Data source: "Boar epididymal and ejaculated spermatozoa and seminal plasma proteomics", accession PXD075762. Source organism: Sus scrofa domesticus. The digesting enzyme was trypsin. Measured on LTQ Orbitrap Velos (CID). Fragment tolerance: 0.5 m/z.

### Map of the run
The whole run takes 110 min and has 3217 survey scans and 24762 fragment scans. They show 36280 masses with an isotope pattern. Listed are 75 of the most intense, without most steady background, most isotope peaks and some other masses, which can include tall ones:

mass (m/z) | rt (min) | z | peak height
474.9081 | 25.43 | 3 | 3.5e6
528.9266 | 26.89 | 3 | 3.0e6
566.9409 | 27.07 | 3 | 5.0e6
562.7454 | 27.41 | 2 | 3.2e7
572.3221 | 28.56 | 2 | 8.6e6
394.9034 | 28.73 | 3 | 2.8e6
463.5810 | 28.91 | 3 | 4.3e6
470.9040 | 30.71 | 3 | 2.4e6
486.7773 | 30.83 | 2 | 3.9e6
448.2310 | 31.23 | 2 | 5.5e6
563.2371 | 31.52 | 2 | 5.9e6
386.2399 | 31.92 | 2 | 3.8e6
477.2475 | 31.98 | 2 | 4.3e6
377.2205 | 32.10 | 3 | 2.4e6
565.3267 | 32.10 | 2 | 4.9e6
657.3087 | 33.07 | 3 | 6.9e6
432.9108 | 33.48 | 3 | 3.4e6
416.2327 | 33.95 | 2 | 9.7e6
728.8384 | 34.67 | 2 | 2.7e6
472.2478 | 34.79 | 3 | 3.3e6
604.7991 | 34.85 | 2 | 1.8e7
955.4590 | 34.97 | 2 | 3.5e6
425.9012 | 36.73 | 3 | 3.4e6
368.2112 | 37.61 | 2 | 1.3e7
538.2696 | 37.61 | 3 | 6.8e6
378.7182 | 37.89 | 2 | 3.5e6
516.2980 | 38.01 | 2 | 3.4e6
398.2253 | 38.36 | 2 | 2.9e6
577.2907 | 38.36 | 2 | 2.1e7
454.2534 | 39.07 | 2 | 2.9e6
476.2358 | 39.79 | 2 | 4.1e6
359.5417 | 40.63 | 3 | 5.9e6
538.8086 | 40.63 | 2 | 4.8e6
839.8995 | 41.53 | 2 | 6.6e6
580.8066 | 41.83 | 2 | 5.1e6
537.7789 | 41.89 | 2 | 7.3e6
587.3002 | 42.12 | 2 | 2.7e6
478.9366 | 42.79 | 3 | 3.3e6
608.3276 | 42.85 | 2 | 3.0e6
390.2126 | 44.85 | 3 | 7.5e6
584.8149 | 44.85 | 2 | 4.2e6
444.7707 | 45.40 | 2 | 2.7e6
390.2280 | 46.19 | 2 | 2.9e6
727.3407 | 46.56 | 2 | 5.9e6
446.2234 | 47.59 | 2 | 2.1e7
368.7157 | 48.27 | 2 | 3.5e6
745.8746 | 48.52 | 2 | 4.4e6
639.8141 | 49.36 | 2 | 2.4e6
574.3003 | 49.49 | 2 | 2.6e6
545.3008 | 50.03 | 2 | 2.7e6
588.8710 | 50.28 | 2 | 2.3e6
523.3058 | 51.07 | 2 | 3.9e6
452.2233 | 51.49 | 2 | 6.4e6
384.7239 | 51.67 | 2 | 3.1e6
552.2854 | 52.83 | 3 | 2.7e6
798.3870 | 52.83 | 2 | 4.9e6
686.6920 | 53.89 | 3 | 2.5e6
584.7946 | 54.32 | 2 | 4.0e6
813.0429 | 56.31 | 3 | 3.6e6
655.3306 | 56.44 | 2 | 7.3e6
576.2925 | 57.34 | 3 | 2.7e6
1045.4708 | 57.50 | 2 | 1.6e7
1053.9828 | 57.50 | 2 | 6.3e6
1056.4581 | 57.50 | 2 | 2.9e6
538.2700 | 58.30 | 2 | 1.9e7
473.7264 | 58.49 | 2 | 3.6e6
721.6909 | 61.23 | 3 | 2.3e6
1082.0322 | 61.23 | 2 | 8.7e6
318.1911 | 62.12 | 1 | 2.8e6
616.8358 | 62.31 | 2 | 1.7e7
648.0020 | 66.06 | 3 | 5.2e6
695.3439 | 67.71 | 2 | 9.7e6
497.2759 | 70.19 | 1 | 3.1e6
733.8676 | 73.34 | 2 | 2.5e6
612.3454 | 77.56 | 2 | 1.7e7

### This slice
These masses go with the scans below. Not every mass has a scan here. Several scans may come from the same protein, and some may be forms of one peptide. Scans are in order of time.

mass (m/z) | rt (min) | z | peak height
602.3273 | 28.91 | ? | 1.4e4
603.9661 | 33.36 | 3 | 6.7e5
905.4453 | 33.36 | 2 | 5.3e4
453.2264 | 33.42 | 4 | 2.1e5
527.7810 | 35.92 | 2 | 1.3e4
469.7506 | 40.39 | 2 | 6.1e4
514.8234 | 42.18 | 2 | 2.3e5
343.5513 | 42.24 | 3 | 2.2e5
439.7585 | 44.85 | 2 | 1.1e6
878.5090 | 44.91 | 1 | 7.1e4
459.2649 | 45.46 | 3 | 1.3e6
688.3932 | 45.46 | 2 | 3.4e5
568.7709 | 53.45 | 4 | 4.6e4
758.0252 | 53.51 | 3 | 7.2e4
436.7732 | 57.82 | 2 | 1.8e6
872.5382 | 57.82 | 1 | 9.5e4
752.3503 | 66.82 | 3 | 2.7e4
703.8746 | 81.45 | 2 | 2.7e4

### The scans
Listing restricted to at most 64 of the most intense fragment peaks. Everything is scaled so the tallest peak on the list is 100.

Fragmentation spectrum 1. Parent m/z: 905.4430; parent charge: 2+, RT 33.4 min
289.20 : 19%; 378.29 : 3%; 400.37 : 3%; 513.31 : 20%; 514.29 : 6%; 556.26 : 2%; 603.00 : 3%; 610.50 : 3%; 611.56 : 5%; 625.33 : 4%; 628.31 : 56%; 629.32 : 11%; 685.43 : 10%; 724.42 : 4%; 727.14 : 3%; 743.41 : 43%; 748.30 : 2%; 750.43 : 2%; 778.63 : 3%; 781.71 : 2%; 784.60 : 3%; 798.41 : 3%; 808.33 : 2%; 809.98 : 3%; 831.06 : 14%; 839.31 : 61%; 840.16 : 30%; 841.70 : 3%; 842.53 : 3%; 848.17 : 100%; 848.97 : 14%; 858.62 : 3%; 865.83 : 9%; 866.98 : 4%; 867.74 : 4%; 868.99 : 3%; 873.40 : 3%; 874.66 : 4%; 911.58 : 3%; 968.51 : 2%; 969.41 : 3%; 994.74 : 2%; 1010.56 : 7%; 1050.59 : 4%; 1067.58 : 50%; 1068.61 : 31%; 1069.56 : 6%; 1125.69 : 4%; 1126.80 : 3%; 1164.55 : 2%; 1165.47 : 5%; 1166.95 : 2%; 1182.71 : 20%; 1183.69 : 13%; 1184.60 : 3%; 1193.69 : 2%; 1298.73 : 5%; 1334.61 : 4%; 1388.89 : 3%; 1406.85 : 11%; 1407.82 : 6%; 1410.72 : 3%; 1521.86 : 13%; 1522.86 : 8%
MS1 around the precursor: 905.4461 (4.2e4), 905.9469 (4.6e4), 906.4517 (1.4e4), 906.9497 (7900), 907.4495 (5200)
Interpretation: DQRIDDVAIVGHSDNR
Posterior probability: 99%
Alternatives: none found
From: Profilin (PFN3, K4IWU4)
Peak labels:
289.20 : 19% (y2); 378.29 : 3% (unassigned); 400.37 : 3% (b3); 513.31 : 20% (b4); 514.29 : 6% (b4 iso1); 556.26 : 2% (unassigned); 603.00 : 3% (unassigned); 610.50 : 3% (unassigned); 611.56 : 5% (unassigned); 625.33 : 4% (unassigned); 628.31 : 56% (y5); 629.32 : 11% (y5 iso1); 685.43 : 10% (y6); 724.42 : 4% (unassigned); 727.14 : 3% (unassigned); 743.41 : 43% (b6); 748.30 : 2% (unassigned); 750.43 : 2% (unassigned); 778.63 : 3% (unassigned); 781.71 : 2% (unassigned); 784.60 : 3% (y7); 798.41 : 3% (unassigned); 808.33 : 2% (unassigned); 809.98 : 3% (unassigned); 831.06 : 14% (unassigned); 839.31 : 61% (unassigned); 840.16 : 30% (unassigned); 841.70 : 3% (unassigned); 842.53 : 3% (unassigned); 848.17 : 100% (y15(2+)); 848.97 : 14% (unassigned); 858.62 : 3% (unassigned); 865.83 : 9% (unassigned); 866.98 : 4% (unassigned); 867.74 : 4% (unassigned); 868.99 : 3% (unassigned); 873.40 : 3% (unassigned); 874.66 : 4% (unassigned); 911.58 : 3% (unassigned); 968.51 : 2% (y9); 969.41 : 3% (unassigned); 994.74 : 2% (unassigned); 1010.56 : 7% (unassigned); 1050.59 : 4% (y10-NH3); 1067.58 : 50% (y10); 1068.61 : 31% (y10 iso1); 1069.56 : 6% (unassigned); 1125.69 : 4% (b10); 1126.80 : 3% (b10 iso1); 1164.55 : 2% (unassigned); 1165.47 : 5% (unassigned); 1166.95 : 2% (unassigned); 1182.71 : 20% (y11 or b11); 1183.69 : 13% (unassigned); 1184.60 : 3% (unassigned); 1193.69 : 2% (unassigned); 1298.73 : 5% (unassigned); 1334.61 : 4% (unassigned); 1388.89 : 3% (b13-H2O); 1406.85 : 11% (b13); 1407.82 : 6% (b13 iso1); 1410.72 : 3% (y13); 1521.86 : 13% (b14); 1522.86 : 8% (b14 iso1)

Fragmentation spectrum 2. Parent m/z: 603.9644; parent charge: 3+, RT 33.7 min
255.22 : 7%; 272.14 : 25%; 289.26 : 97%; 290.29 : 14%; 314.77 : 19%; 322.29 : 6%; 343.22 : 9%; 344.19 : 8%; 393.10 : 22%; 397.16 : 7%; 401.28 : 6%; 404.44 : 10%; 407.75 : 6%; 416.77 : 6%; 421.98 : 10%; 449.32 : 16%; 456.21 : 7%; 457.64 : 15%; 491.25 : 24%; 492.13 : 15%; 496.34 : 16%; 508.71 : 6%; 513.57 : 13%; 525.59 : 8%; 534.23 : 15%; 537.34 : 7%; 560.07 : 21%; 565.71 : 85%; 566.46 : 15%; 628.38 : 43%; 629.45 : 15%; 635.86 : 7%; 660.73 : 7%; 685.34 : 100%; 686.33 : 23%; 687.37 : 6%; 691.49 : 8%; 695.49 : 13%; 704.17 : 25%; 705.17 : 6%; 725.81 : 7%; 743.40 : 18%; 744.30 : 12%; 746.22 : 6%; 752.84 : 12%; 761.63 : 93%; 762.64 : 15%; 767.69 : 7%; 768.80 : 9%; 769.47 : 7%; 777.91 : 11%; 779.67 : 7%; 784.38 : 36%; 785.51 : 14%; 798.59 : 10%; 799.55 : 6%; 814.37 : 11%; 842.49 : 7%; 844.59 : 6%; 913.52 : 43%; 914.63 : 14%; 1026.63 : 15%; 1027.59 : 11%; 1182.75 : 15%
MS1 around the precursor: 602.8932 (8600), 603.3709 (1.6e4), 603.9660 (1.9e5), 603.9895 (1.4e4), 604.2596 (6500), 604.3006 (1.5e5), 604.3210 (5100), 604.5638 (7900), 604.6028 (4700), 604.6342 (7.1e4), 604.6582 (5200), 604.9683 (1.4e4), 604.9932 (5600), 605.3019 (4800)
Same neutral mass as scan 1, at another charge and at about the same time. Recurring here: that scan's b6, y2, y6 and y7.
Interpretation: DQRIDDVAIVGHSDNR
Posterior probability: 99%
Alternatives: none found
From: Profilin (PFN3, K4IWU4)
Peak labels:
255.22 : 7% (unassigned); 272.14 : 25% (unassigned); 289.26 : 97% (y2); 290.29 : 14% (unassigned); 314.77 : 19% (b5(2+) or y5(2+)); 322.29 : 6% (unassigned); 343.22 : 9% (y6(2+)); 344.19 : 8% (unassigned); 393.10 : 22% (unassigned); 397.16 : 7% (unassigned); 401.28 : 6% (unassigned); 404.44 : 10% (unassigned); 407.75 : 6% (unassigned); 416.77 : 6% (unassigned); 421.98 : 10% (b7(2+)); 449.32 : 16% (y8(2+)); 456.21 : 7% (unassigned); 457.64 : 15% (b8(2+)); 491.25 : 24% (y4); 492.13 : 15% (unassigned); 496.34 : 16% (b4-NH3); 508.71 : 6% (unassigned); 513.57 : 13% (unassigned); 525.59 : 8% (unassigned); 534.23 : 15% (y10(2+)); 537.34 : 7% (unassigned); 560.07 : 21% (unassigned); 565.71 : 85% (y15(3+)); 566.46 : 15% (unassigned); 628.38 : 43% (y5 or b5); 629.45 : 15% (unassigned); 635.86 : 7% (unassigned); 660.73 : 7% (unassigned); 685.34 : 100% (y6); 686.33 : 23% (y6 iso1); 687.37 : 6% (unassigned); 691.49 : 8% (unassigned); 695.49 : 13% (unassigned); 704.17 : 25% (b13(2+)); 705.17 : 6% (unassigned); 725.81 : 7% (unassigned); 743.40 : 18% (b6); 744.30 : 12% (unassigned); 746.22 : 6% (unassigned); 752.84 : 12% (unassigned); 761.63 : 93% (b14(2+)); 762.64 : 15% (unassigned); 767.69 : 7% (unassigned); 768.80 : 9% (unassigned); 769.47 : 7% (unassigned); 777.91 : 11% (unassigned); 779.67 : 7% (unassigned); 784.38 : 36% (y7); 785.51 : 14% (y7 iso1); 798.59 : 10% (unassigned); 799.55 : 6% (unassigned); 814.37 : 11% (unassigned); 842.49 : 7% (b7); 844.59 : 6% (unassigned); 913.52 : 43% (b8); 914.63 : 14% (b8 iso1); 1026.63 : 15% (b9); 1027.59 : 11% (b9 iso1); 1182.75 : 15% (y11 or b11)

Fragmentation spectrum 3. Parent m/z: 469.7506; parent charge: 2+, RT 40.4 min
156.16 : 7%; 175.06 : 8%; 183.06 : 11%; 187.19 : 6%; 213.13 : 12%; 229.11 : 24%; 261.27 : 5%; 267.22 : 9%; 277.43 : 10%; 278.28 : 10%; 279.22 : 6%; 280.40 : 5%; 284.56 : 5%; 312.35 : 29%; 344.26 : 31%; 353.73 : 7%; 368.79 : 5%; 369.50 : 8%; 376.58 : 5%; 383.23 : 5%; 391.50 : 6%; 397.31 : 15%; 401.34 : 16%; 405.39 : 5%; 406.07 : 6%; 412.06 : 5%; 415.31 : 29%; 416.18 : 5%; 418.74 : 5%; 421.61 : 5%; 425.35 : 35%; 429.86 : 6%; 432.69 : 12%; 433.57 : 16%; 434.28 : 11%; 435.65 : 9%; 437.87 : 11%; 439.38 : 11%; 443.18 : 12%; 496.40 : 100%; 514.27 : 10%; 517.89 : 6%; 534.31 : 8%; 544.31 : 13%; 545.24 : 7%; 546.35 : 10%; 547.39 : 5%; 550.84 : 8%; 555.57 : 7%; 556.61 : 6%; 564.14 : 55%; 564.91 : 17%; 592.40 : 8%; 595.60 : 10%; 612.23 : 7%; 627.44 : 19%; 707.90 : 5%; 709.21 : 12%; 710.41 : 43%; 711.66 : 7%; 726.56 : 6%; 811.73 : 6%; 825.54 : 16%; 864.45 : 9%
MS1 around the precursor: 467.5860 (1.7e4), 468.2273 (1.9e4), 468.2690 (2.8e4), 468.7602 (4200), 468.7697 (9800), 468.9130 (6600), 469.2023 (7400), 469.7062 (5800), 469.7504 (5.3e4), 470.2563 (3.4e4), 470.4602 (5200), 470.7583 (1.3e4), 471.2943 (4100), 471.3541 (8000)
Interpretation: IDDVAIVGH
Posterior probability: 99%
Alternatives: none found
From: Profilin (PFN3, K4IWU4)
Peak labels:
156.16 : 7% (y1); 175.06 : 8% (unassigned); 183.06 : 11% (unassigned); 187.19 : 6% (unassigned); 213.13 : 12% (y2); 229.11 : 24% (b2); 261.27 : 5% (unassigned); 267.22 : 9% (unassigned); 277.43 : 10% (unassigned); 278.28 : 10% (unassigned); 279.22 : 6% (unassigned); 280.40 : 5% (unassigned); 284.56 : 5% (unassigned); 312.35 : 29% (y3); 344.26 : 31% (b3); 353.73 : 7% (unassigned); 368.79 : 5% (unassigned); 369.50 : 8% (unassigned); 376.58 : 5% (unassigned); 383.23 : 5% (unassigned); 391.50 : 6% (unassigned); 397.31 : 15% (unassigned); 401.34 : 16% (unassigned); 405.39 : 5% (unassigned); 406.07 : 6% (unassigned); 412.06 : 5% (unassigned); 415.31 : 29% (unassigned); 416.18 : 5% (unassigned); 418.74 : 5% (unassigned); 421.61 : 5% (unassigned); 425.35 : 35% (y4); 429.86 : 6% (unassigned); 432.69 : 12% (unassigned); 433.57 : 16% (unassigned); 434.28 : 11% (unassigned); 435.65 : 9% (unassigned); 437.87 : 11% (unassigned); 439.38 : 11% (unassigned); 443.18 : 12% (b4); 496.40 : 100% (y5); 514.27 : 10% (b5); 517.89 : 6% (unassigned); 534.31 : 8% (unassigned); 544.31 : 13% (unassigned); 545.24 : 7% (unassigned); 546.35 : 10% (unassigned); 547.39 : 5% (unassigned); 550.84 : 8% (unassigned); 555.57 : 7% (unassigned); 556.61 : 6% (unassigned); 564.14 : 55% (unassigned); 564.91 : 17% (unassigned); 592.40 : 8% (unassigned); 595.60 : 10% (y6); 612.23 : 7% (unassigned); 627.44 : 19% (b6); 707.90 : 5% (unassigned); 709.21 : 12% (unassigned); 710.41 : 43% (y7); 711.66 : 7% (unassigned); 726.56 : 6% (b7); 811.73 : 6% (unassigned); 825.54 : 16% (y8); 864.45 : 9% (unassigned)

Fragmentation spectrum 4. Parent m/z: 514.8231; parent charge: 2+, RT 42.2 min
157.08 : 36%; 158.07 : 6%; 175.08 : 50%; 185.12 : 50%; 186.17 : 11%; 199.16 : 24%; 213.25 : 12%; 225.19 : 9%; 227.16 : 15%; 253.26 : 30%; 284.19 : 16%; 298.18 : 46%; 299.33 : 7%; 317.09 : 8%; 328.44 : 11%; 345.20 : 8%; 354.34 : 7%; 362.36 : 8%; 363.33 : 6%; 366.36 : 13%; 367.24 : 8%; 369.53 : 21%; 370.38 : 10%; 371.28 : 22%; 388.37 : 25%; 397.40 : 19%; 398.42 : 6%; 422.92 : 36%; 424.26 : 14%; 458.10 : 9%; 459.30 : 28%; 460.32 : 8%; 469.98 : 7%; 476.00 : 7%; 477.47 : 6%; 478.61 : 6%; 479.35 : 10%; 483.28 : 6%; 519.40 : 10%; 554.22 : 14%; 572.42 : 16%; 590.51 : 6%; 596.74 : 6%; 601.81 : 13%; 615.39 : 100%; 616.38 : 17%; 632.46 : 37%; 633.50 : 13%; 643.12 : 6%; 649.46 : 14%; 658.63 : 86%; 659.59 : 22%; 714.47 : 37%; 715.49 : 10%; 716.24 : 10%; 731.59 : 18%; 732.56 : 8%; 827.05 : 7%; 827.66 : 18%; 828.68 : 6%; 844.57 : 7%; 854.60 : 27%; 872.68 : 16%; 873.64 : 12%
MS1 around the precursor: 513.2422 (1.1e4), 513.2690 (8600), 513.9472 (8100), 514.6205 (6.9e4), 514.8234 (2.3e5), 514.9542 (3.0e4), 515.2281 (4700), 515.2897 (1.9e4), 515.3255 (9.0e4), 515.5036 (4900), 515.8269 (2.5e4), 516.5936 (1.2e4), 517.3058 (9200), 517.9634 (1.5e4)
Interpretation: ALLVLMGRR
Posterior probability: 99%
Alternatives: none found
From: Profilin (PFN3, K4IWU4)
Peak labels:
157.08 : 36% (a2 or y1-H2O); 158.07 : 6% (unassigned); 175.08 : 50% (y1); 185.12 : 50% (b2); 186.17 : 11% (unassigned); 199.16 : 24% (unassigned); 213.25 : 12% (unassigned); 225.19 : 9% (unassigned); 227.16 : 15% (unassigned); 253.26 : 30% (unassigned); 284.19 : 16% (unassigned); 298.18 : 46% (b3); 299.33 : 7% (unassigned); 317.09 : 8% (unassigned); 328.44 : 11% (unassigned); 345.20 : 8% (unassigned); 354.34 : 7% (unassigned); 362.36 : 8% (unassigned); 363.33 : 6% (unassigned); 366.36 : 13% (y6(2+)); 367.24 : 8% (unassigned); 369.53 : 21% (unassigned); 370.38 : 10% (unassigned); 371.28 : 22% (y3-NH3); 388.37 : 25% (y3); 397.40 : 19% (b4); 398.42 : 6% (b4 iso1); 422.92 : 36% (y7(2+)); 424.26 : 14% (unassigned); 458.10 : 9% (unassigned); 459.30 : 28% (unassigned); 460.32 : 8% (unassigned); 469.98 : 7% (unassigned); 476.00 : 7% (unassigned); 477.47 : 6% (unassigned); 478.61 : 6% (unassigned); 479.35 : 10% (y8(2+)); 483.28 : 6% (unassigned); 519.40 : 10% (y4); 554.22 : 14% (unassigned); 572.42 : 16% (unassigned); 590.51 : 6% (unassigned); 596.74 : 6% (unassigned); 601.81 : 13% (unassigned); 615.39 : 100% (unassigned); 616.38 : 17% (unassigned); 632.46 : 37% (y5); 633.50 : 13% (y5 iso1); 643.12 : 6% (unassigned); 649.46 : 14% (unassigned); 658.63 : 86% (unassigned); 659.59 : 22% (unassigned); 714.47 : 37% (unassigned); 715.49 : 10% (unassigned); 716.24 : 10% (unassigned); 731.59 : 18% (y6); 732.56 : 8% (y6 iso1); 827.05 : 7% (unassigned); 827.66 : 18% (y7-NH3); 828.68 : 6% (y7-NH3 iso1); 844.57 : 7% (y7); 854.60 : 27% (b8); 872.68 : 16% (unassigned); 873.64 : 12% (unassigned)

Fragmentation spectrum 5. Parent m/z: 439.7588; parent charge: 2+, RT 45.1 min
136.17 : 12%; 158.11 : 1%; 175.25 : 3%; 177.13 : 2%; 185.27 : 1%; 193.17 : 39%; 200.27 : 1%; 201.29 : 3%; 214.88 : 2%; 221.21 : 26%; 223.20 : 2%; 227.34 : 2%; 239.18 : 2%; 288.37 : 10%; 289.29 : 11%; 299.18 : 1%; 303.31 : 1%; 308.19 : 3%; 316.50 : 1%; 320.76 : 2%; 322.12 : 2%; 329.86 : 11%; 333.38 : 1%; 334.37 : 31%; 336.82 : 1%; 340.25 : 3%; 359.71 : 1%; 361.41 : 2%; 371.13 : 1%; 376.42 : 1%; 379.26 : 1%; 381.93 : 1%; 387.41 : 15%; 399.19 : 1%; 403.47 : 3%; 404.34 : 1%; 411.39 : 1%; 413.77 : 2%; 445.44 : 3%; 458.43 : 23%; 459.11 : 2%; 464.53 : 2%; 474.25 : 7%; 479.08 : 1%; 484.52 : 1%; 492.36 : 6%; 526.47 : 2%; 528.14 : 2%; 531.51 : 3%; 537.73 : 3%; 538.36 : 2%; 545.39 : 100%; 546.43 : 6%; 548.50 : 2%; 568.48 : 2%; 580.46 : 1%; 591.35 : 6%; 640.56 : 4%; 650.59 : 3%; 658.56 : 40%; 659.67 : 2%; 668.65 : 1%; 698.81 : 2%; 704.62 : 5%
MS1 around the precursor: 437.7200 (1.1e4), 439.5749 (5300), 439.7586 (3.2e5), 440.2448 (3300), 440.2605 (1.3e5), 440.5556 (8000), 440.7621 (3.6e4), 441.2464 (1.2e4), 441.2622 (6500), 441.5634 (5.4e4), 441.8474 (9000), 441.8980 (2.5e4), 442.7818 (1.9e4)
Interpretation: GYISAVLR
Posterior probability: 99%
Alternatives: none found
From: Profilin (PFN3, K4IWU4)
Peak labels:
136.17 : 12% (immonium Y); 158.11 : 1% (unassigned); 175.25 : 3% (y1); 177.13 : 2% (unassigned); 185.27 : 1% (unassigned); 193.17 : 39% (a2); 200.27 : 1% (unassigned); 201.29 : 3% (unassigned); 214.88 : 2% (unassigned); 221.21 : 26% (b2); 223.20 : 2% (unassigned); 227.34 : 2% (unassigned); 239.18 : 2% (unassigned); 288.37 : 10% (y2); 289.29 : 11% (unassigned); 299.18 : 1% (unassigned); 303.31 : 1% (unassigned); 308.19 : 3% (unassigned); 316.50 : 1% (unassigned); 320.76 : 2% (unassigned); 322.12 : 2% (unassigned); 329.86 : 11% (y6(2+)); 333.38 : 1% (unassigned); 334.37 : 31% (b3); 336.82 : 1% (unassigned); 340.25 : 3% (unassigned); 359.71 : 1% (unassigned); 361.41 : 2% (unassigned); 371.13 : 1% (unassigned); 376.42 : 1% (unassigned); 379.26 : 1% (unassigned); 381.93 : 1% (unassigned); 387.41 : 15% (y3); 399.19 : 1% (unassigned); 403.47 : 3% (unassigned); 404.34 : 1% (unassigned); 411.39 : 1% (unassigned); 413.77 : 2% (unassigned); 445.44 : 3% (unassigned); 458.43 : 23% (y4); 459.11 : 2% (unassigned); 464.53 : 2% (unassigned); 474.25 : 7% (unassigned); 479.08 : 1% (unassigned); 484.52 : 1% (unassigned); 492.36 : 6% (b5); 526.47 : 2% (unassigned); 528.14 : 2% (unassigned); 531.51 : 3% (unassigned); 537.73 : 3% (unassigned); 538.36 : 2% (unassigned); 545.39 : 100% (y5); 546.43 : 6% (y5 iso1); 548.50 : 2% (unassigned); 568.48 : 2% (unassigned); 580.46 : 1% (unassigned); 591.35 : 6% (b6); 640.56 : 4% (y6-H2O); 650.59 : 3% (unassigned); 658.56 : 40% (y6); 659.67 : 2% (y6 iso1); 668.65 : 1% (unassigned); 698.81 : 2% (unassigned); 704.62 : 5% (b7)

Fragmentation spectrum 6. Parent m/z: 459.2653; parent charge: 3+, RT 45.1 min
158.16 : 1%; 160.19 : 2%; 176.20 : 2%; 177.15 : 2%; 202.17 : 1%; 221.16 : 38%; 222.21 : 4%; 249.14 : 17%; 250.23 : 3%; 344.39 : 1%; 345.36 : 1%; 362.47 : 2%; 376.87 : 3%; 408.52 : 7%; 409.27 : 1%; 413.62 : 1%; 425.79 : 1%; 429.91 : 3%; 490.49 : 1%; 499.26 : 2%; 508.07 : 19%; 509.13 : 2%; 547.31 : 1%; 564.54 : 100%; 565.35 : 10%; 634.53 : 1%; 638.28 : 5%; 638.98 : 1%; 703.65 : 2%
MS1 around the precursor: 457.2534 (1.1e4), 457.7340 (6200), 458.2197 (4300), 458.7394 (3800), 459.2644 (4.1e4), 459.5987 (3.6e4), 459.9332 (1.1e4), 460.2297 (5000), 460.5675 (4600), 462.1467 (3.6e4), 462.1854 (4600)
Interpretation: TFLQAGLSVAGRR
Posterior probability: 90%
Alternatives: none found
From: Profilin (PFN3, K4IWU4)
Peak labels:
158.16 : 1% (unassigned); 160.19 : 2% (unassigned); 176.20 : 2% (unassigned); 177.15 : 2% (unassigned); 202.17 : 1% (unassigned); 221.16 : 38% (a2); 222.21 : 4% (unassigned); 249.14 : 17% (b2); 250.23 : 3% (unassigned); 344.39 : 1% (unassigned); 345.36 : 1% (unassigned); 362.47 : 2% (b3); 376.87 : 3% (y11(3+)); 408.52 : 7% (y8(2+)); 409.27 : 1% (unassigned); 413.62 : 1% (unassigned); 425.79 : 1% (unassigned); 429.91 : 3% (unassigned); 490.49 : 1% (unassigned); 499.26 : 2% (unassigned); 508.07 : 19% (y10(2+)); 509.13 : 2% (unassigned); 547.31 : 1% (unassigned); 564.54 : 100% (y11(2+)); 565.35 : 10% (unassigned); 634.53 : 1% (unassigned); 638.28 : 5% (y12(2+)); 638.98 : 1% (unassigned); 703.65 : 2% (unassigned)

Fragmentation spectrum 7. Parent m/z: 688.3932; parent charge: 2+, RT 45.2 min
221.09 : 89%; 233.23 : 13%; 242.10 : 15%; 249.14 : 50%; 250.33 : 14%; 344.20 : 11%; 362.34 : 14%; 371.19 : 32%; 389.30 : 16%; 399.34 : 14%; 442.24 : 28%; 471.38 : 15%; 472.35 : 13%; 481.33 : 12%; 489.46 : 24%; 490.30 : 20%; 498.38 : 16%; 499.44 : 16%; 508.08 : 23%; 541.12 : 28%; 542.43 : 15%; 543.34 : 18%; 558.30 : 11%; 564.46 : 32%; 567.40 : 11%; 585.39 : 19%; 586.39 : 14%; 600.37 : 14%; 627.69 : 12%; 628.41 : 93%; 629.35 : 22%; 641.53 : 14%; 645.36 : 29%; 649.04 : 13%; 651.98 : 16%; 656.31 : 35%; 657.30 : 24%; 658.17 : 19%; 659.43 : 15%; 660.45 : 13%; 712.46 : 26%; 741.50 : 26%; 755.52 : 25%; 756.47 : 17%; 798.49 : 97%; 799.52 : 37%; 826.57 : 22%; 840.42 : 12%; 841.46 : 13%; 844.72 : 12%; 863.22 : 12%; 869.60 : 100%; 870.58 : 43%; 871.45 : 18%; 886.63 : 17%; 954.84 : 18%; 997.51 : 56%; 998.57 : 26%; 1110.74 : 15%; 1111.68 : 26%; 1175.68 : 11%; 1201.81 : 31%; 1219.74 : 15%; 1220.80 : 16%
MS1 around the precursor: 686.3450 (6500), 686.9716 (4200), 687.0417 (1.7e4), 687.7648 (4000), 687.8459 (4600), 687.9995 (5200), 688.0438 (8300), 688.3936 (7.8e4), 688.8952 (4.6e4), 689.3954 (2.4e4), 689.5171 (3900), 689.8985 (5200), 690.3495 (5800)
Same neutral mass as scan 6, in a different charge state and at about the same time. Shared peaks include that scan's b2, b3, y10(2+) and y11(2+).
Interpretation: TFLQAGLSVAGRR
Posterior probability: 99%
Alternatives: none found
From: Profilin (PFN3, K4IWU4)
Peak labels:
221.09 : 89% (a2); 233.23 : 13% (unassigned); 242.10 : 15% (unassigned); 249.14 : 50% (b2); 250.33 : 14% (unassigned); 344.20 : 11% (b3-H2O); 362.34 : 14% (b3); 371.19 : 32% (unassigned); 389.30 : 16% (unassigned); 399.34 : 14% (unassigned); 442.24 : 28% (y4-NH3); 471.38 : 15% (unassigned); 472.35 : 13% (unassigned); 481.33 : 12% (unassigned); 489.46 : 24% (unassigned); 490.30 : 20% (unassigned); 498.38 : 16% (unassigned); 499.44 : 16% (unassigned); 508.08 : 23% (y10(2+)); 541.12 : 28% (unassigned); 542.43 : 15% (unassigned); 543.34 : 18% (b5-H2O); 558.30 : 11% (y5); 564.46 : 32% (y11(2+)); 567.40 : 11% (unassigned); 585.39 : 19% (unassigned); 586.39 : 14% (unassigned); 600.37 : 14% (b6-H2O); 627.69 : 12% (unassigned); 628.41 : 93% (unassigned); 629.35 : 22% (unassigned); 641.53 : 14% (unassigned); 645.36 : 29% (y6); 649.04 : 13% (unassigned); 651.98 : 16% (unassigned); 656.31 : 35% (unassigned); 657.30 : 24% (unassigned); 658.17 : 19% (unassigned); 659.43 : 15% (unassigned); 660.45 : 13% (unassigned); 712.46 : 26% (unassigned); 741.50 : 26% (unassigned); 755.52 : 25% (unassigned); 756.47 : 17% (unassigned); 798.49 : 97% (unassigned); 799.52 : 37% (unassigned); 826.57 : 22% (unassigned); 840.42 : 12% (unassigned); 841.46 : 13% (unassigned); 844.72 : 12% (unassigned); 863.22 : 12% (unassigned); 869.60 : 100% (unassigned); 870.58 : 43% (unassigned); 871.45 : 18% (unassigned); 886.63 : 17% (y9); 954.84 : 18% (unassigned); 997.51 : 56% (unassigned); 998.57 : 26% (unassigned); 1110.74 : 15% (unassigned); 1111.68 : 26% (unassigned); 1175.68 : 11% (unassigned); 1201.81 : 31% (b12); 1219.74 : 15% (unassigned); 1220.80 : 16% (unassigned)

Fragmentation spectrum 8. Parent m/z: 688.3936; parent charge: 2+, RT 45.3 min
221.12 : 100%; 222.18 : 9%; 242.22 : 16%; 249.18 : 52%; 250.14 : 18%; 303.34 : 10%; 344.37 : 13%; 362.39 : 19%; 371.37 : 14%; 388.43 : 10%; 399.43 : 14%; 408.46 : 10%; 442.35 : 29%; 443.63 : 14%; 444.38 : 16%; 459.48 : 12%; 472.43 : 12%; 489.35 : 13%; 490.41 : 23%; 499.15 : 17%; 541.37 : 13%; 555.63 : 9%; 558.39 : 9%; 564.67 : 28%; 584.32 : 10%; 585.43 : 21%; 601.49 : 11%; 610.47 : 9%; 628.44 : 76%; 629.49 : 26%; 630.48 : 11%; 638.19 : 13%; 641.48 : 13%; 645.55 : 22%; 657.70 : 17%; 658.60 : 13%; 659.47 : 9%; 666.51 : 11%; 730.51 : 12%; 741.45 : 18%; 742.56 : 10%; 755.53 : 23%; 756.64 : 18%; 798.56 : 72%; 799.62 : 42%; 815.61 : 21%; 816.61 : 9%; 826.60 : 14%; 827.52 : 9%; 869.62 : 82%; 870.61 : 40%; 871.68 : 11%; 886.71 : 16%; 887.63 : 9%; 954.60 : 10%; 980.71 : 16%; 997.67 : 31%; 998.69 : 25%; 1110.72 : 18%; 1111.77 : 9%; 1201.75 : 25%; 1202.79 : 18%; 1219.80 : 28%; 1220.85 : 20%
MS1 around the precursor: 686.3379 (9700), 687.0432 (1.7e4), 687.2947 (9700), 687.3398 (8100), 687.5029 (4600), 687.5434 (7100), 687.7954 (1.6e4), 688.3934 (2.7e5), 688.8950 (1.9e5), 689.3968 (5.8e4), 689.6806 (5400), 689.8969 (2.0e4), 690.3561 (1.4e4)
The same precursor as scan 7 and at about the same time. Recurring here: scan 7's b2, b3, b12, y5, y6, y9 and y11(2+).
Interpretation: TFLQAGLSVAGRR
Posterior probability: 99%
Alternatives: none found
From: Profilin (PFN3, K4IWU4)
Peak labels:
221.12 : 100% (a2); 222.18 : 9% (unassigned); 242.22 : 16% (unassigned); 249.18 : 52% (b2); 250.14 : 18% (unassigned); 303.34 : 10% (unassigned); 344.37 : 13% (b3-H2O); 362.39 : 19% (b3); 371.37 : 14% (y3-NH3); 388.43 : 10% (y3); 399.43 : 14% (unassigned); 408.46 : 10% (y8(2+)); 442.35 : 29% (y4-NH3); 443.63 : 14% (unassigned); 444.38 : 16% (unassigned); 459.48 : 12% (y4); 472.43 : 12% (b4-H2O); 489.35 : 13% (unassigned); 490.41 : 23% (b4); 499.15 : 17% (unassigned); 541.37 : 13% (unassigned); 555.63 : 9% (unassigned); 558.39 : 9% (y5); 564.67 : 28% (y11(2+)); 584.32 : 10% (unassigned); 585.43 : 21% (unassigned); 601.49 : 11% (b6-NH3 or b12(2+)); 610.47 : 9% (unassigned); 628.44 : 76% (y6-NH3); 629.49 : 26% (y6-NH3 iso1); 630.48 : 11% (unassigned); 638.19 : 13% (y12(2+)); 641.48 : 13% (unassigned); 645.55 : 22% (y6); 657.70 : 17% (unassigned); 658.60 : 13% (unassigned); 659.47 : 9% (unassigned); 666.51 : 11% (unassigned); 730.51 : 12% (unassigned); 741.45 : 18% (unassigned); 742.56 : 10% (unassigned); 755.53 : 23% (unassigned); 756.64 : 18% (unassigned); 798.56 : 72% (y8-NH3); 799.62 : 42% (y8-NH3 iso1); 815.61 : 21% (y8); 816.61 : 9% (y8 iso1); 826.60 : 14% (unassigned); 827.52 : 9% (unassigned); 869.62 : 82% (y9-NH3); 870.61 : 40% (y9-NH3 iso1); 871.68 : 11% (unassigned); 886.71 : 16% (y9); 887.63 : 9% (y9 iso1); 954.60 : 10% (unassigned); 980.71 : 16% (unassigned); 997.67 : 31% (y10-NH3); 998.69 : 25% (y10-NH3 iso1); 1110.72 : 18% (y11-NH3); 1111.77 : 9% (y11-NH3 iso1); 1201.75 : 25% (b12); 1202.79 : 18% (b12 iso1); 1219.80 : 28% (unassigned); 1220.85 : 20% (unassigned)

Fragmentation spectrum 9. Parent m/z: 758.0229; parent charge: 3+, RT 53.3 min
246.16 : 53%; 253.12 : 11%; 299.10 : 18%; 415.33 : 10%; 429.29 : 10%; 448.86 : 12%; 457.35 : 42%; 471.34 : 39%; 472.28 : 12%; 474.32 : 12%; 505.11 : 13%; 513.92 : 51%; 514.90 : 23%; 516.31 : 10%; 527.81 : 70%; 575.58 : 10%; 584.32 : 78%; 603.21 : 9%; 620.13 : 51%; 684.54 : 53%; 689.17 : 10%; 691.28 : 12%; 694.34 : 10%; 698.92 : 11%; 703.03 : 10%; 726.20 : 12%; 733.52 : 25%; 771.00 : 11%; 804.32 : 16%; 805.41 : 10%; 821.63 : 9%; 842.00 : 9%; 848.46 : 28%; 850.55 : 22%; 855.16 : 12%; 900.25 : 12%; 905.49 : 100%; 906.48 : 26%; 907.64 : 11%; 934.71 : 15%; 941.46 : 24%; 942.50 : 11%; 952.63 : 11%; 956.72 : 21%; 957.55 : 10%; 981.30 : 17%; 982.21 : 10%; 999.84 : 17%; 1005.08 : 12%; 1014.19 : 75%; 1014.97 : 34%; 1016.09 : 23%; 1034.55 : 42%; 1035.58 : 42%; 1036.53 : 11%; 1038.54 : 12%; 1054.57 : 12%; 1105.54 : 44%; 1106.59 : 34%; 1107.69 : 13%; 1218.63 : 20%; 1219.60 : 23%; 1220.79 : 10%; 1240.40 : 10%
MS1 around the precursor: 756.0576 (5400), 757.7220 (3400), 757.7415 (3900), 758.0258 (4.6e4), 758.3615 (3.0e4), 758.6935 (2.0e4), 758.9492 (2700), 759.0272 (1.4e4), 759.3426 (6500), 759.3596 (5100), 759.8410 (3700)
Interpretation: C(+57.02)C(+57.02)VIRDHLLAEGDC(+57.02)VLDAR
Posterior probability: 99%
Alternatives: none found
From: Profilin (PFN3, K4IWU4)
Peak labels:
246.16 : 53% (y2); 253.12 : 11% (unassigned); 299.10 : 18% (unassigned); 415.33 : 10% (unassigned); 429.29 : 10% (unassigned); 448.86 : 12% (unassigned); 457.35 : 42% (unassigned); 471.34 : 39% (b7(2+)); 472.28 : 12% (unassigned); 474.32 : 12% (y4); 505.11 : 13% (unassigned); 513.92 : 51% (b13(3+)); 514.90 : 23% (unassigned); 516.31 : 10% (unassigned); 527.81 : 70% (b8(2+)); 575.58 : 10% (unassigned); 584.32 : 78% (b9(2+)); 603.21 : 9% (unassigned); 620.13 : 51% (b10(2+)); 684.54 : 53% (b11(2+)); 689.17 : 10% (unassigned); 691.28 : 12% (unassigned); 694.34 : 10% (unassigned); 698.92 : 11% (unassigned); 703.03 : 10% (unassigned); 726.20 : 12% (unassigned); 733.52 : 25% (y6); 771.00 : 11% (unassigned); 804.32 : 16% (b6); 805.41 : 10% (b6 iso1); 821.63 : 9% (unassigned); 842.00 : 9% (unassigned); 848.46 : 28% (y7); 850.55 : 22% (b14(2+)); 855.16 : 12% (unassigned); 900.25 : 12% (b15(2+)); 905.49 : 100% (y8); 906.48 : 26% (y8 iso1); 907.64 : 11% (unassigned); 934.71 : 15% (unassigned); 941.46 : 24% (b7); 942.50 : 11% (b7 iso1); 952.63 : 11% (unassigned); 956.72 : 21% (b16(2+)); 957.55 : 10% (unassigned); 981.30 : 17% (unassigned); 982.21 : 10% (unassigned); 999.84 : 17% (unassigned); 1005.08 : 12% (b17-H2O(2+)); 1014.19 : 75% (b17(2+)); 1014.97 : 34% (unassigned); 1016.09 : 23% (unassigned); 1034.55 : 42% (y9); 1035.58 : 42% (unassigned); 1036.53 : 11% (unassigned); 1038.54 : 12% (unassigned); 1054.57 : 12% (b8); 1105.54 : 44% (y10); 1106.59 : 34% (y10 iso1); 1107.69 : 13% (unassigned); 1218.63 : 20% (y11); 1219.60 : 23% (unassigned); 1220.79 : 10% (unassigned); 1240.40 : 10% (unassigned)

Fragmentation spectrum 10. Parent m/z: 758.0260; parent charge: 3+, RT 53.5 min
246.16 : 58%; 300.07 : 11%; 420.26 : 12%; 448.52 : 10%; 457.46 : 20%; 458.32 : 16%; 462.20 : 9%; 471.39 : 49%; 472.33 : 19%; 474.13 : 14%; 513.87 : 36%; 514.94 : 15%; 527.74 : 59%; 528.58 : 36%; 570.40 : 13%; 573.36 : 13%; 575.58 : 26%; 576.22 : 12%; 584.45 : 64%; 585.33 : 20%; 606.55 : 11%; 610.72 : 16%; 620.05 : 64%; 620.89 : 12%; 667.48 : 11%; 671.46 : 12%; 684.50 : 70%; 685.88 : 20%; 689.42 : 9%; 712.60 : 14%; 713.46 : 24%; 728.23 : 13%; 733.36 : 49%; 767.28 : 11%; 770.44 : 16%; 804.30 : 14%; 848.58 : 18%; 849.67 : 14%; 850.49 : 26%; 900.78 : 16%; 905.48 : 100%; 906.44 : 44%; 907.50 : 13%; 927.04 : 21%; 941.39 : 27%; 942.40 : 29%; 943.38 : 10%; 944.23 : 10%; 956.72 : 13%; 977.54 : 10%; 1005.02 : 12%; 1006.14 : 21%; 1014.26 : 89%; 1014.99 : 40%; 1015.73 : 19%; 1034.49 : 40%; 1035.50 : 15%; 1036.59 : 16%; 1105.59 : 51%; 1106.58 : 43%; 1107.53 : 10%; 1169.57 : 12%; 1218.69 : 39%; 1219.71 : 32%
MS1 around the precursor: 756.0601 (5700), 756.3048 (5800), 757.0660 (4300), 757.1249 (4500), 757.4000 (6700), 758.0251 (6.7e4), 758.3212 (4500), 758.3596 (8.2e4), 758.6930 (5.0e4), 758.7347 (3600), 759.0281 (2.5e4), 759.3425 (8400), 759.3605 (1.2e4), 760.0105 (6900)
Same precursor as scan 9 and at about the same time. The peaks in common include scan 9's b16(2+), b17(2+), y2, y6, y8, y9, y10 and y11.
Interpretation: C(+57.02)C(+57.02)VIRDHLLAEGDC(+57.02)VLDAR
Posterior probability: 99%
Alternatives: none found
From: Profilin (PFN3, K4IWU4)
Peak labels:
246.16 : 58% (y2); 300.07 : 11% (unassigned); 420.26 : 12% (b3); 448.52 : 10% (unassigned); 457.46 : 20% (unassigned); 458.32 : 16% (unassigned); 462.20 : 9% (unassigned); 471.39 : 49% (b7(2+)); 472.33 : 19% (unassigned); 474.13 : 14% (unassigned); 513.87 : 36% (unassigned); 514.94 : 15% (unassigned); 527.74 : 59% (b8(2+)); 528.58 : 36% (unassigned); 570.40 : 13% (unassigned); 573.36 : 13% (y5); 575.58 : 26% (unassigned); 576.22 : 12% (unassigned); 584.45 : 64% (b9(2+)); 585.33 : 20% (unassigned); 606.55 : 11% (unassigned); 610.72 : 16% (unassigned); 620.05 : 64% (b10(2+)); 620.89 : 12% (unassigned); 667.48 : 11% (unassigned); 671.46 : 12% (unassigned); 684.50 : 70% (b11(2+)); 685.88 : 20% (unassigned); 689.42 : 9% (b5); 712.60 : 14% (unassigned); 713.46 : 24% (unassigned); 728.23 : 13% (unassigned); 733.36 : 49% (y6); 767.28 : 11% (unassigned); 770.44 : 16% (b13(2+)); 804.30 : 14% (b6); 848.58 : 18% (unassigned); 849.67 : 14% (unassigned); 850.49 : 26% (b14(2+)); 900.78 : 16% (unassigned); 905.48 : 100% (y8); 906.44 : 44% (y8 iso1); 907.50 : 13% (unassigned); 927.04 : 21% (y16(2+)); 941.39 : 27% (b7); 942.40 : 29% (unassigned); 943.38 : 10% (unassigned); 944.23 : 10% (unassigned); 956.72 : 13% (b16(2+)); 977.54 : 10% (unassigned); 1005.02 : 12% (b17-H2O(2+)); 1006.14 : 21% (unassigned); 1014.26 : 89% (b17(2+)); 1014.99 : 40% (unassigned); 1015.73 : 19% (unassigned); 1034.49 : 40% (y9); 1035.50 : 15% (y9 iso1); 1036.59 : 16% (b8-H2O); 1105.59 : 51% (y10); 1106.58 : 43% (y10 iso1); 1107.53 : 10% (unassigned); 1169.57 : 12% (unassigned); 1218.69 : 39% (y11); 1219.71 : 32% (y11 iso1)

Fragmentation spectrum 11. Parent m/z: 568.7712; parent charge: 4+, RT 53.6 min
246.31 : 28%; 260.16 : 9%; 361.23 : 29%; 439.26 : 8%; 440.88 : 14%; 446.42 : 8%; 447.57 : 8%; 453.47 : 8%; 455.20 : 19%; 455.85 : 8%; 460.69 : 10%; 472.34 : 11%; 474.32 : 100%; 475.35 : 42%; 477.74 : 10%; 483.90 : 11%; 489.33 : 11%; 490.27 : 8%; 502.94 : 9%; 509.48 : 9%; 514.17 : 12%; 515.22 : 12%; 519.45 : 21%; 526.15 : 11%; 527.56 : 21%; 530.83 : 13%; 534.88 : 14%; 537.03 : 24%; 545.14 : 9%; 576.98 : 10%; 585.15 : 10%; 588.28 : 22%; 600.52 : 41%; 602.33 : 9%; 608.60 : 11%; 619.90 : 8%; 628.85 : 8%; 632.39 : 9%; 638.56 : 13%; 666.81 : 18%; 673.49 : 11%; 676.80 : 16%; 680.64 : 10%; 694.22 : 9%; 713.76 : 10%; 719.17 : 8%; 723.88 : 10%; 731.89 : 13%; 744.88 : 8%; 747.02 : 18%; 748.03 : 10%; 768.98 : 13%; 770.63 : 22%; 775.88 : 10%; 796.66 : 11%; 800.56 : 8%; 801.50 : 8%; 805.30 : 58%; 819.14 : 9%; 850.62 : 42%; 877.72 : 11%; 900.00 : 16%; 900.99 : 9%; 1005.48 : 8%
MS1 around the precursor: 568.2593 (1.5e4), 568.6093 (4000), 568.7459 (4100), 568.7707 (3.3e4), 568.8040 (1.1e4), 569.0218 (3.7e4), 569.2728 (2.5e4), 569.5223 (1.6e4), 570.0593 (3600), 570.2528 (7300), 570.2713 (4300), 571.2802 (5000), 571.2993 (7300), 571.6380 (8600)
Same neutral mass as scan 10, in a different charge state and at about the same time. Recurring here: that scan's b10(2+), b13(2+), b14(2+) and y2.
Interpretation: C(+57.02)C(+57.02)VIRDHLLAEGDC(+57.02)VLDAR
Posterior probability: 99%
Alternatives: none found
From: Profilin (PFN3, K4IWU4)
Peak labels:
246.31 : 28% (y2); 260.16 : 9% (unassigned); 361.23 : 29% (y3); 439.26 : 8% (unassigned); 440.88 : 14% (unassigned); 446.42 : 8% (unassigned); 447.57 : 8% (unassigned); 453.47 : 8% (y8(2+)); 455.20 : 19% (unassigned); 455.85 : 8% (unassigned); 460.69 : 10% (unassigned); 472.34 : 11% (unassigned); 474.32 : 100% (y4); 475.35 : 42% (y4 iso1); 477.74 : 10% (unassigned); 483.90 : 11% (unassigned); 489.33 : 11% (unassigned); 490.27 : 8% (unassigned); 502.94 : 9% (unassigned); 509.48 : 9% (unassigned); 514.17 : 12% (unassigned); 515.22 : 12% (unassigned); 519.45 : 21% (unassigned); 526.15 : 11% (unassigned); 527.56 : 21% (unassigned); 530.83 : 13% (unassigned); 534.88 : 14% (unassigned); 537.03 : 24% (unassigned); 545.14 : 9% (unassigned); 576.98 : 10% (unassigned); 585.15 : 10% (unassigned); 588.28 : 22% (unassigned); 600.52 : 41% (b15(3+)); 602.33 : 9% (unassigned); 608.60 : 11% (unassigned); 619.90 : 8% (b10(2+)); 628.85 : 8% (unassigned); 632.39 : 9% (unassigned); 638.56 : 13% (unassigned); 666.81 : 18% (unassigned); 673.49 : 11% (unassigned); 676.80 : 16% (unassigned); 680.64 : 10% (unassigned); 694.22 : 9% (unassigned); 713.76 : 10% (unassigned); 719.17 : 8% (unassigned); 723.88 : 10% (unassigned); 731.89 : 13% (unassigned); 744.88 : 8% (unassigned); 747.02 : 18% (unassigned); 748.03 : 10% (unassigned); 768.98 : 13% (unassigned); 770.63 : 22% (b13(2+)); 775.88 : 10% (unassigned); 796.66 : 11% (unassigned); 800.56 : 8% (unassigned); 801.50 : 8% (unassigned); 805.30 : 58% (unassigned); 819.14 : 9% (unassigned); 850.62 : 42% (b14(2+)); 877.72 : 11% (unassigned); 900.00 : 16% (b15(2+)); 900.99 : 9% (unassigned); 1005.48 : 8% (unassigned)

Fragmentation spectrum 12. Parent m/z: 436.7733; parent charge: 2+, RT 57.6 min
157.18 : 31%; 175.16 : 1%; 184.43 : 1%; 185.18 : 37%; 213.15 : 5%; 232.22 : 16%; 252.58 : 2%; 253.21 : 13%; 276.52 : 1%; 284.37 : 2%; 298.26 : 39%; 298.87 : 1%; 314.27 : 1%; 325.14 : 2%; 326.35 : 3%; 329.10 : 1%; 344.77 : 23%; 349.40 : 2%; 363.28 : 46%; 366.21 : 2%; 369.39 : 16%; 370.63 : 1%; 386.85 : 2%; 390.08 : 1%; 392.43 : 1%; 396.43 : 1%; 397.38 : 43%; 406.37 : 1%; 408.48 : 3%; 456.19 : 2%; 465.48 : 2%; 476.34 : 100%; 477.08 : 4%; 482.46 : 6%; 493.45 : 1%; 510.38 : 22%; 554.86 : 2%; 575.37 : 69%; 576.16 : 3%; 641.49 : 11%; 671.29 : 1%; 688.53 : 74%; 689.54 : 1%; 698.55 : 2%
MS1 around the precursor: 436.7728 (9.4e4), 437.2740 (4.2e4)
Relative to scan 4, the neutral mass is about 156.10 Da lighter. The peaks in common include that scan's b2, b3 and b4. Moved by the same mass: scan 4's y3 to 232.22 (y2 here), y4 to 363.28 (y3 here), y5 to 476.34 (y4 here), y6 to 575.37 (y5 here), y7 to 688.53 (y6 here).
Interpretation: ALLVLMGR
Posterior probability: 99%
Alternatives: none found
From: Profilin (PFN3, K4IWU4)
Peak labels:
157.18 : 31% (a2); 175.16 : 1% (unassigned); 184.43 : 1% (unassigned); 185.18 : 37% (b2); 213.15 : 5% (unassigned); 232.22 : 16% (y2); 252.58 : 2% (unassigned); 253.21 : 13% (unassigned); 276.52 : 1% (unassigned); 284.37 : 2% (unassigned); 298.26 : 39% (b3); 298.87 : 1% (unassigned); 314.27 : 1% (unassigned); 325.14 : 2% (unassigned); 326.35 : 3% (unassigned); 329.10 : 1% (unassigned); 344.77 : 23% (y6(2+)); 349.40 : 2% (unassigned); 363.28 : 46% (y3); 366.21 : 2% (unassigned); 369.39 : 16% (a4); 370.63 : 1% (unassigned); 386.85 : 2% (unassigned); 390.08 : 1% (unassigned); 392.43 : 1% (unassigned); 396.43 : 1% (unassigned); 397.38 : 43% (b4); 406.37 : 1% (unassigned); 408.48 : 3% (unassigned); 456.19 : 2% (unassigned); 465.48 : 2% (unassigned); 476.34 : 100% (y4); 477.08 : 4% (unassigned); 482.46 : 6% (a5); 493.45 : 1% (unassigned); 510.38 : 22% (b5); 554.86 : 2% (unassigned); 575.37 : 69% (y5); 576.16 : 3% (unassigned); 641.49 : 11% (b6); 671.29 : 1% (unassigned); 688.53 : 74% (y6); 689.54 : 1% (y6 iso1); 698.55 : 2% (unassigned)

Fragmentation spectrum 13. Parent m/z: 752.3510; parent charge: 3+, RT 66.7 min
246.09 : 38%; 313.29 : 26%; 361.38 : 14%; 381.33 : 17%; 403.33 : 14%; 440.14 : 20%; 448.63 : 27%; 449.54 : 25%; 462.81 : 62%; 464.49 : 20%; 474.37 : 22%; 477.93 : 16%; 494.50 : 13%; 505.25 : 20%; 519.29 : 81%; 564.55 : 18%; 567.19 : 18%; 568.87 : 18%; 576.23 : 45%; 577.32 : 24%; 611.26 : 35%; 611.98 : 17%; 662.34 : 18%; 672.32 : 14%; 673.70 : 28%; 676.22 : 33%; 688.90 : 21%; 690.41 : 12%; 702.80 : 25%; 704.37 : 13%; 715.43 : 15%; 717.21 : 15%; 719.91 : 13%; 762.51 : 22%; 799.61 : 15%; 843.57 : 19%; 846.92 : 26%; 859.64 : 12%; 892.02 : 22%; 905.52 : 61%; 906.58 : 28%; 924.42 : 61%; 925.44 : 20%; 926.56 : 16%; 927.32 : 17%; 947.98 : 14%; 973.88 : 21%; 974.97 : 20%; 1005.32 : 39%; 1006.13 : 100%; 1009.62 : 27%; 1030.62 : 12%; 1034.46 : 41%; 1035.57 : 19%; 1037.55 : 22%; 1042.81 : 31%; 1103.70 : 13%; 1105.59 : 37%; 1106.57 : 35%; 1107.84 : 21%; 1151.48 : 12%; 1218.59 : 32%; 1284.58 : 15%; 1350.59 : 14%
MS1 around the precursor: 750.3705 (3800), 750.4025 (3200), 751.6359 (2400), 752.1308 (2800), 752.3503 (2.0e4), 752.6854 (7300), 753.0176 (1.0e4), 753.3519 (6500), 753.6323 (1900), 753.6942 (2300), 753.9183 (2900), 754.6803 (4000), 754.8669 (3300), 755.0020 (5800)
Against scan 9, the neutral mass is about 17.02 Da lighter. Recurring here: scan 9's y2, y4, y8, y9, y10 and y11. Shifted by that mass, divided by the ion's charge: that scan's b7 to 924.42, b7(2+) to 462.81, b8 to 1037.55, b8(2+) to 519.29, b9(2+) to 576.23.
Interpretation: C(+39.99)C(+57.02)VIRDHLLAEGDC(+57.02)VLDAR
Posterior probability: 70%
Alternatives: something unlisted, 30%
From: Profilin (PFN3, K4IWU4), if the peptide is right
Peak labels:
246.09 : 38% (y2); 313.29 : 26% (unassigned); 361.38 : 14% (y3); 381.33 : 17% (unassigned); 403.33 : 14% (b3); 440.14 : 20% (unassigned); 448.63 : 27% (unassigned); 449.54 : 25% (unassigned); 462.81 : 62% (b7(2+)); 464.49 : 20% (unassigned); 474.37 : 22% (y4); 477.93 : 16% (unassigned); 494.50 : 13% (unassigned); 505.25 : 20% (unassigned); 519.29 : 81% (b8(2+)); 564.55 : 18% (unassigned); 567.19 : 18% (unassigned); 568.87 : 18% (unassigned); 576.23 : 45% (b9(2+)); 577.32 : 24% (unassigned); 611.26 : 35% (b10(2+)); 611.98 : 17% (unassigned); 662.34 : 18% (unassigned); 672.32 : 14% (b5); 673.70 : 28% (unassigned); 676.22 : 33% (b11(2+)); 688.90 : 21% (unassigned); 690.41 : 12% (unassigned); 702.80 : 25% (unassigned); 704.37 : 13% (b12(2+)); 715.43 : 15% (y6-H2O); 717.21 : 15% (unassigned); 719.91 : 13% (unassigned); 762.51 : 22% (unassigned); 799.61 : 15% (unassigned); 843.57 : 19% (unassigned); 846.92 : 26% (unassigned); 859.64 : 12% (unassigned); 892.02 : 22% (unassigned); 905.52 : 61% (y8); 906.58 : 28% (y8 iso1); 924.42 : 61% (b7); 925.44 : 20% (b7 iso1); 926.56 : 16% (unassigned); 927.32 : 17% (y16(2+)); 947.98 : 14% (b16(2+)); 973.88 : 21% (unassigned); 974.97 : 20% (unassigned); 1005.32 : 39% (b17(2+)); 1006.13 : 100% (unassigned); 1009.62 : 27% (unassigned); 1030.62 : 12% (unassigned); 1034.46 : 41% (y9); 1035.57 : 19% (y9 iso1); 1037.55 : 22% (b8); 1042.81 : 31% (unassigned); 1103.70 : 13% (unassigned); 1105.59 : 37% (y10); 1106.57 : 35% (unassigned); 1107.84 : 21% (unassigned); 1151.48 : 12% (unassigned); 1218.59 : 32% (y11); 1284.58 : 15% (unassigned); 1350.59 : 14% (b11)

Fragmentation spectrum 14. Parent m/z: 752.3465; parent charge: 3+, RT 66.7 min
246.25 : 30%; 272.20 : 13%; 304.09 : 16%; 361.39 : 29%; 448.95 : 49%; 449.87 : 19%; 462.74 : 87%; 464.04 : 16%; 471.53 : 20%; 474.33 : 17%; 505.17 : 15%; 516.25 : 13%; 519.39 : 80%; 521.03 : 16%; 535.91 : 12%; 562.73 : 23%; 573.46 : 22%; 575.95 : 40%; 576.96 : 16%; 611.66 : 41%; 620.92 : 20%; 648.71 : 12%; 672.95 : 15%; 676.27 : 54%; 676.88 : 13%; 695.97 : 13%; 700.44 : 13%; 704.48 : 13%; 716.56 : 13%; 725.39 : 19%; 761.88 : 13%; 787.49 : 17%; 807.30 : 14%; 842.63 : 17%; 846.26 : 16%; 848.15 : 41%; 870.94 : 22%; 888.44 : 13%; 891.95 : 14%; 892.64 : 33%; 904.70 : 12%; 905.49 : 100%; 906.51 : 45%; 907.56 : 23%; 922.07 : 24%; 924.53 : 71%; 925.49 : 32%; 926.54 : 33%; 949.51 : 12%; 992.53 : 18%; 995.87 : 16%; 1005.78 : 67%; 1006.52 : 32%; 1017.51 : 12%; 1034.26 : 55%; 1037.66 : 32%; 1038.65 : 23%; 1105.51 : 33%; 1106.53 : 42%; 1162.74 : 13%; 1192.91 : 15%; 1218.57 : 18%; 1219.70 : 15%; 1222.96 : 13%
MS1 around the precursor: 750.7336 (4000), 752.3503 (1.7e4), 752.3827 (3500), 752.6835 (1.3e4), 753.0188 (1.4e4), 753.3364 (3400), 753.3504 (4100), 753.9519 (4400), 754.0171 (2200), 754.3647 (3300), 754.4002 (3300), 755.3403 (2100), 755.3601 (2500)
Against scan 9, this peptide measures about 17.03 Da lighter. Shared peaks include scan 9's y2, y4, y8, y10 and y11. Moved by the same mass, divided by the ion's charge: scan 9's b6 to 787.49, b7 to 924.53, b7(2+) to 462.74, b8 to 1037.66, b8(2+) to 519.39.
Interpretation: C(+39.99)C(+57.02)VIRDHLLAEGDC(+57.02)VLDAR
Posterior probability: 90%
Alternatives: none found
From: Profilin (PFN3, K4IWU4)
Peak labels:
246.25 : 30% (y2); 272.20 : 13% (unassigned); 304.09 : 16% (b2); 361.39 : 29% (y3); 448.95 : 49% (unassigned); 449.87 : 19% (unassigned); 462.74 : 87% (b7(2+)); 464.04 : 16% (unassigned); 471.53 : 20% (unassigned); 474.33 : 17% (y4); 505.17 : 15% (unassigned); 516.25 : 13% (b4); 519.39 : 80% (b8(2+)); 521.03 : 16% (unassigned); 535.91 : 12% (unassigned); 562.73 : 23% (unassigned); 573.46 : 22% (y5); 575.95 : 40% (b9(2+)); 576.96 : 16% (unassigned); 611.66 : 41% (b10(2+)); 620.92 : 20% (unassigned); 648.71 : 12% (unassigned); 672.95 : 15% (unassigned); 676.27 : 54% (b11(2+)); 676.88 : 13% (unassigned); 695.97 : 13% (unassigned); 700.44 : 13% (unassigned); 704.48 : 13% (b12(2+)); 716.56 : 13% (unassigned); 725.39 : 19% (unassigned); 761.88 : 13% (b13(2+)); 787.49 : 17% (b6); 807.30 : 14% (unassigned); 842.63 : 17% (unassigned); 846.26 : 16% (unassigned); 848.15 : 41% (unassigned); 870.94 : 22% (unassigned); 888.44 : 13% (y8-NH3); 891.95 : 14% (unassigned); 892.64 : 33% (unassigned); 904.70 : 12% (unassigned); 905.49 : 100% (y8); 906.51 : 45% (y8 iso1); 907.56 : 23% (unassigned); 922.07 : 24% (unassigned); 924.53 : 71% (b7); 925.49 : 32% (b7 iso1); 926.54 : 33% (unassigned); 949.51 : 12% (unassigned); 992.53 : 18% (unassigned); 995.87 : 16% (unassigned); 1005.78 : 67% (b17(2+)); 1006.52 : 32% (unassigned); 1017.51 : 12% (unassigned); 1034.26 : 55% (unassigned); 1037.66 : 32% (b8); 1038.65 : 23% (b8 iso1); 1105.51 : 33% (y10); 1106.53 : 42% (unassigned); 1162.74 : 13% (unassigned); 1192.91 : 15% (unassigned); 1218.57 : 18% (y11); 1219.70 : 15% (y11 iso1); 1222.96 : 13% (unassigned)

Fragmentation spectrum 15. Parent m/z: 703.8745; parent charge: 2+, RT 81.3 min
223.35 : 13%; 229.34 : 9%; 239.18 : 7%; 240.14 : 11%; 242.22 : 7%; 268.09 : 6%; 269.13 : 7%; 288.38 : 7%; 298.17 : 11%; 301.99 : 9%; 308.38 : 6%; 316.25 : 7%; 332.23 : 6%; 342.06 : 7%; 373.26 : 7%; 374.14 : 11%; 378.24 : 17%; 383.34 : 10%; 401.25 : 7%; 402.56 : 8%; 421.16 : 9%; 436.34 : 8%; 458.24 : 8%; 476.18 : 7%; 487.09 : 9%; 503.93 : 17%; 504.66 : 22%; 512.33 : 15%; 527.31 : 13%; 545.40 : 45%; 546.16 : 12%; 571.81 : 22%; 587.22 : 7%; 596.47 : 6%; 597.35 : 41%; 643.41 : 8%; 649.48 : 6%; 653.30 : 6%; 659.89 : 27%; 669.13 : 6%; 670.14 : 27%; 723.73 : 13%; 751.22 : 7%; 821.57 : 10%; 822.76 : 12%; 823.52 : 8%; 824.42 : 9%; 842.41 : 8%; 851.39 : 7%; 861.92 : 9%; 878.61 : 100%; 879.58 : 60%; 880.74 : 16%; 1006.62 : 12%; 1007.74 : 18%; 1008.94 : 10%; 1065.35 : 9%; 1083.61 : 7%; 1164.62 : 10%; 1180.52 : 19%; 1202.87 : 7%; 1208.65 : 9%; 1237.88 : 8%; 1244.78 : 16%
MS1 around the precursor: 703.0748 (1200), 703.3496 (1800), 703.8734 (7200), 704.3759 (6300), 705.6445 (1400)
Against scan 5, the neutral mass is about 528.23 Da heavier. Recurring here: that scan's y2, y4 and y5.
Interpretation: (+42.01)-GDWKGYISAVLR
Posterior probability: 99%
Alternatives: none found
From: Profilin (PFN3, K4IWU4)
Peak labels:
223.35 : 13% (unassigned); 229.34 : 9% (unassigned); 239.18 : 7% (unassigned); 240.14 : 11% (unassigned); 242.22 : 7% (unassigned); 268.09 : 6% (unassigned); 269.13 : 7% (unassigned); 288.38 : 7% (y2); 298.17 : 11% (unassigned); 301.99 : 9% (unassigned); 308.38 : 6% (unassigned); 316.25 : 7% (unassigned); 332.23 : 6% (unassigned); 342.06 : 7% (unassigned); 373.26 : 7% (a3); 374.14 : 11% (unassigned); 378.24 : 17% (unassigned); 383.34 : 10% (b3-H2O); 401.25 : 7% (b3); 402.56 : 8% (unassigned); 421.16 : 9% (unassigned); 436.34 : 8% (unassigned); 458.24 : 8% (y4); 476.18 : 7% (unassigned); 487.09 : 9% (unassigned); 503.93 : 17% (y9(2+)); 504.66 : 22% (unassigned); 512.33 : 15% (b4-NH3); 527.31 : 13% (y5-H2O); 545.40 : 45% (y5); 546.16 : 12% (unassigned); 571.81 : 22% (unassigned); 587.22 : 7% (unassigned); 596.47 : 6% (unassigned); 597.35 : 41% (unassigned); 643.41 : 8% (unassigned); 649.48 : 6% (unassigned); 653.30 : 6% (unassigned); 659.89 : 27% (unassigned); 669.13 : 6% (unassigned); 670.14 : 27% (unassigned); 723.73 : 13% (unassigned); 751.22 : 7% (unassigned); 821.57 : 10% (y7); 822.76 : 12% (unassigned); 823.52 : 8% (unassigned); 824.42 : 9% (unassigned); 842.41 : 8% (unassigned); 851.39 : 7% (unassigned); 861.92 : 9% (unassigned); 878.61 : 100% (y8); 879.58 : 60% (y8 iso1); 880.74 : 16% (unassigned); 1006.62 : 12% (y9); 1007.74 : 18% (unassigned); 1008.94 : 10% (unassigned); 1065.35 : 9% (unassigned); 1083.61 : 7% (unassigned); 1164.62 : 10% (unassigned); 1180.52 : 19% (unassigned); 1202.87 : 7% (unassigned); 1208.65 : 9% (unassigned); 1237.88 : 8% (unassigned); 1244.78 : 16% (unassigned)

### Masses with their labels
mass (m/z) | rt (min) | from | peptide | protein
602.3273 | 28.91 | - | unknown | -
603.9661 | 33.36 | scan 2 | DQRIDDVAIVGHSDNR | PFN3
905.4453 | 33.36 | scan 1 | DQRIDDVAIVGHSDNR | PFN3
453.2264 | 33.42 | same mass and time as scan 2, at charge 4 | DQRIDDVAIVGHSDNR | PFN3
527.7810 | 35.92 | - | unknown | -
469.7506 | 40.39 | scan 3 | IDDVAIVGH | PFN3
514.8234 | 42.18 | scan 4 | ALLVLMGRR | PFN3
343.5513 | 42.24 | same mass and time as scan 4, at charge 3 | ALLVLMGRR | PFN3
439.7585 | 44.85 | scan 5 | GYISAVLR | PFN3
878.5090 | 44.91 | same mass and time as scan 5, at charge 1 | GYISAVLR | PFN3
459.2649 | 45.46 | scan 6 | TFLQAGLSVAGRR | PFN3
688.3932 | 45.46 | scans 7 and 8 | TFLQAGLSVAGRR | PFN3
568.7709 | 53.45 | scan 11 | C(+57.02)C(+57.02)VIRDHLLAEGDC(+57.02)VLDAR | PFN3
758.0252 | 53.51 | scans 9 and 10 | C(+57.02)C(+57.02)VIRDHLLAEGDC(+57.02)VLDAR | PFN3
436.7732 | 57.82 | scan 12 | ALLVLMGR | PFN3
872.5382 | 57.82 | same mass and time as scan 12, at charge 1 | ALLVLMGR | PFN3
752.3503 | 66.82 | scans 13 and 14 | C(+39.99)C(+57.02)VIRDHLLAEGDC(+57.02)VLDAR | PFN3
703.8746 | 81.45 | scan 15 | (+42.01)-GDWKGYISAVLR | PFN3

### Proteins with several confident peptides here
- Scans 1, 2, 3, 4, 5, 6, 7, 8, 9, 10, 11, 12, 14 and 15: 8 peptides of Profilin (PFN3, K4IWU4). These scans cover residues 2-29, 58-89 and 106-114 of its 137 residues. Scan 13 may belong here too.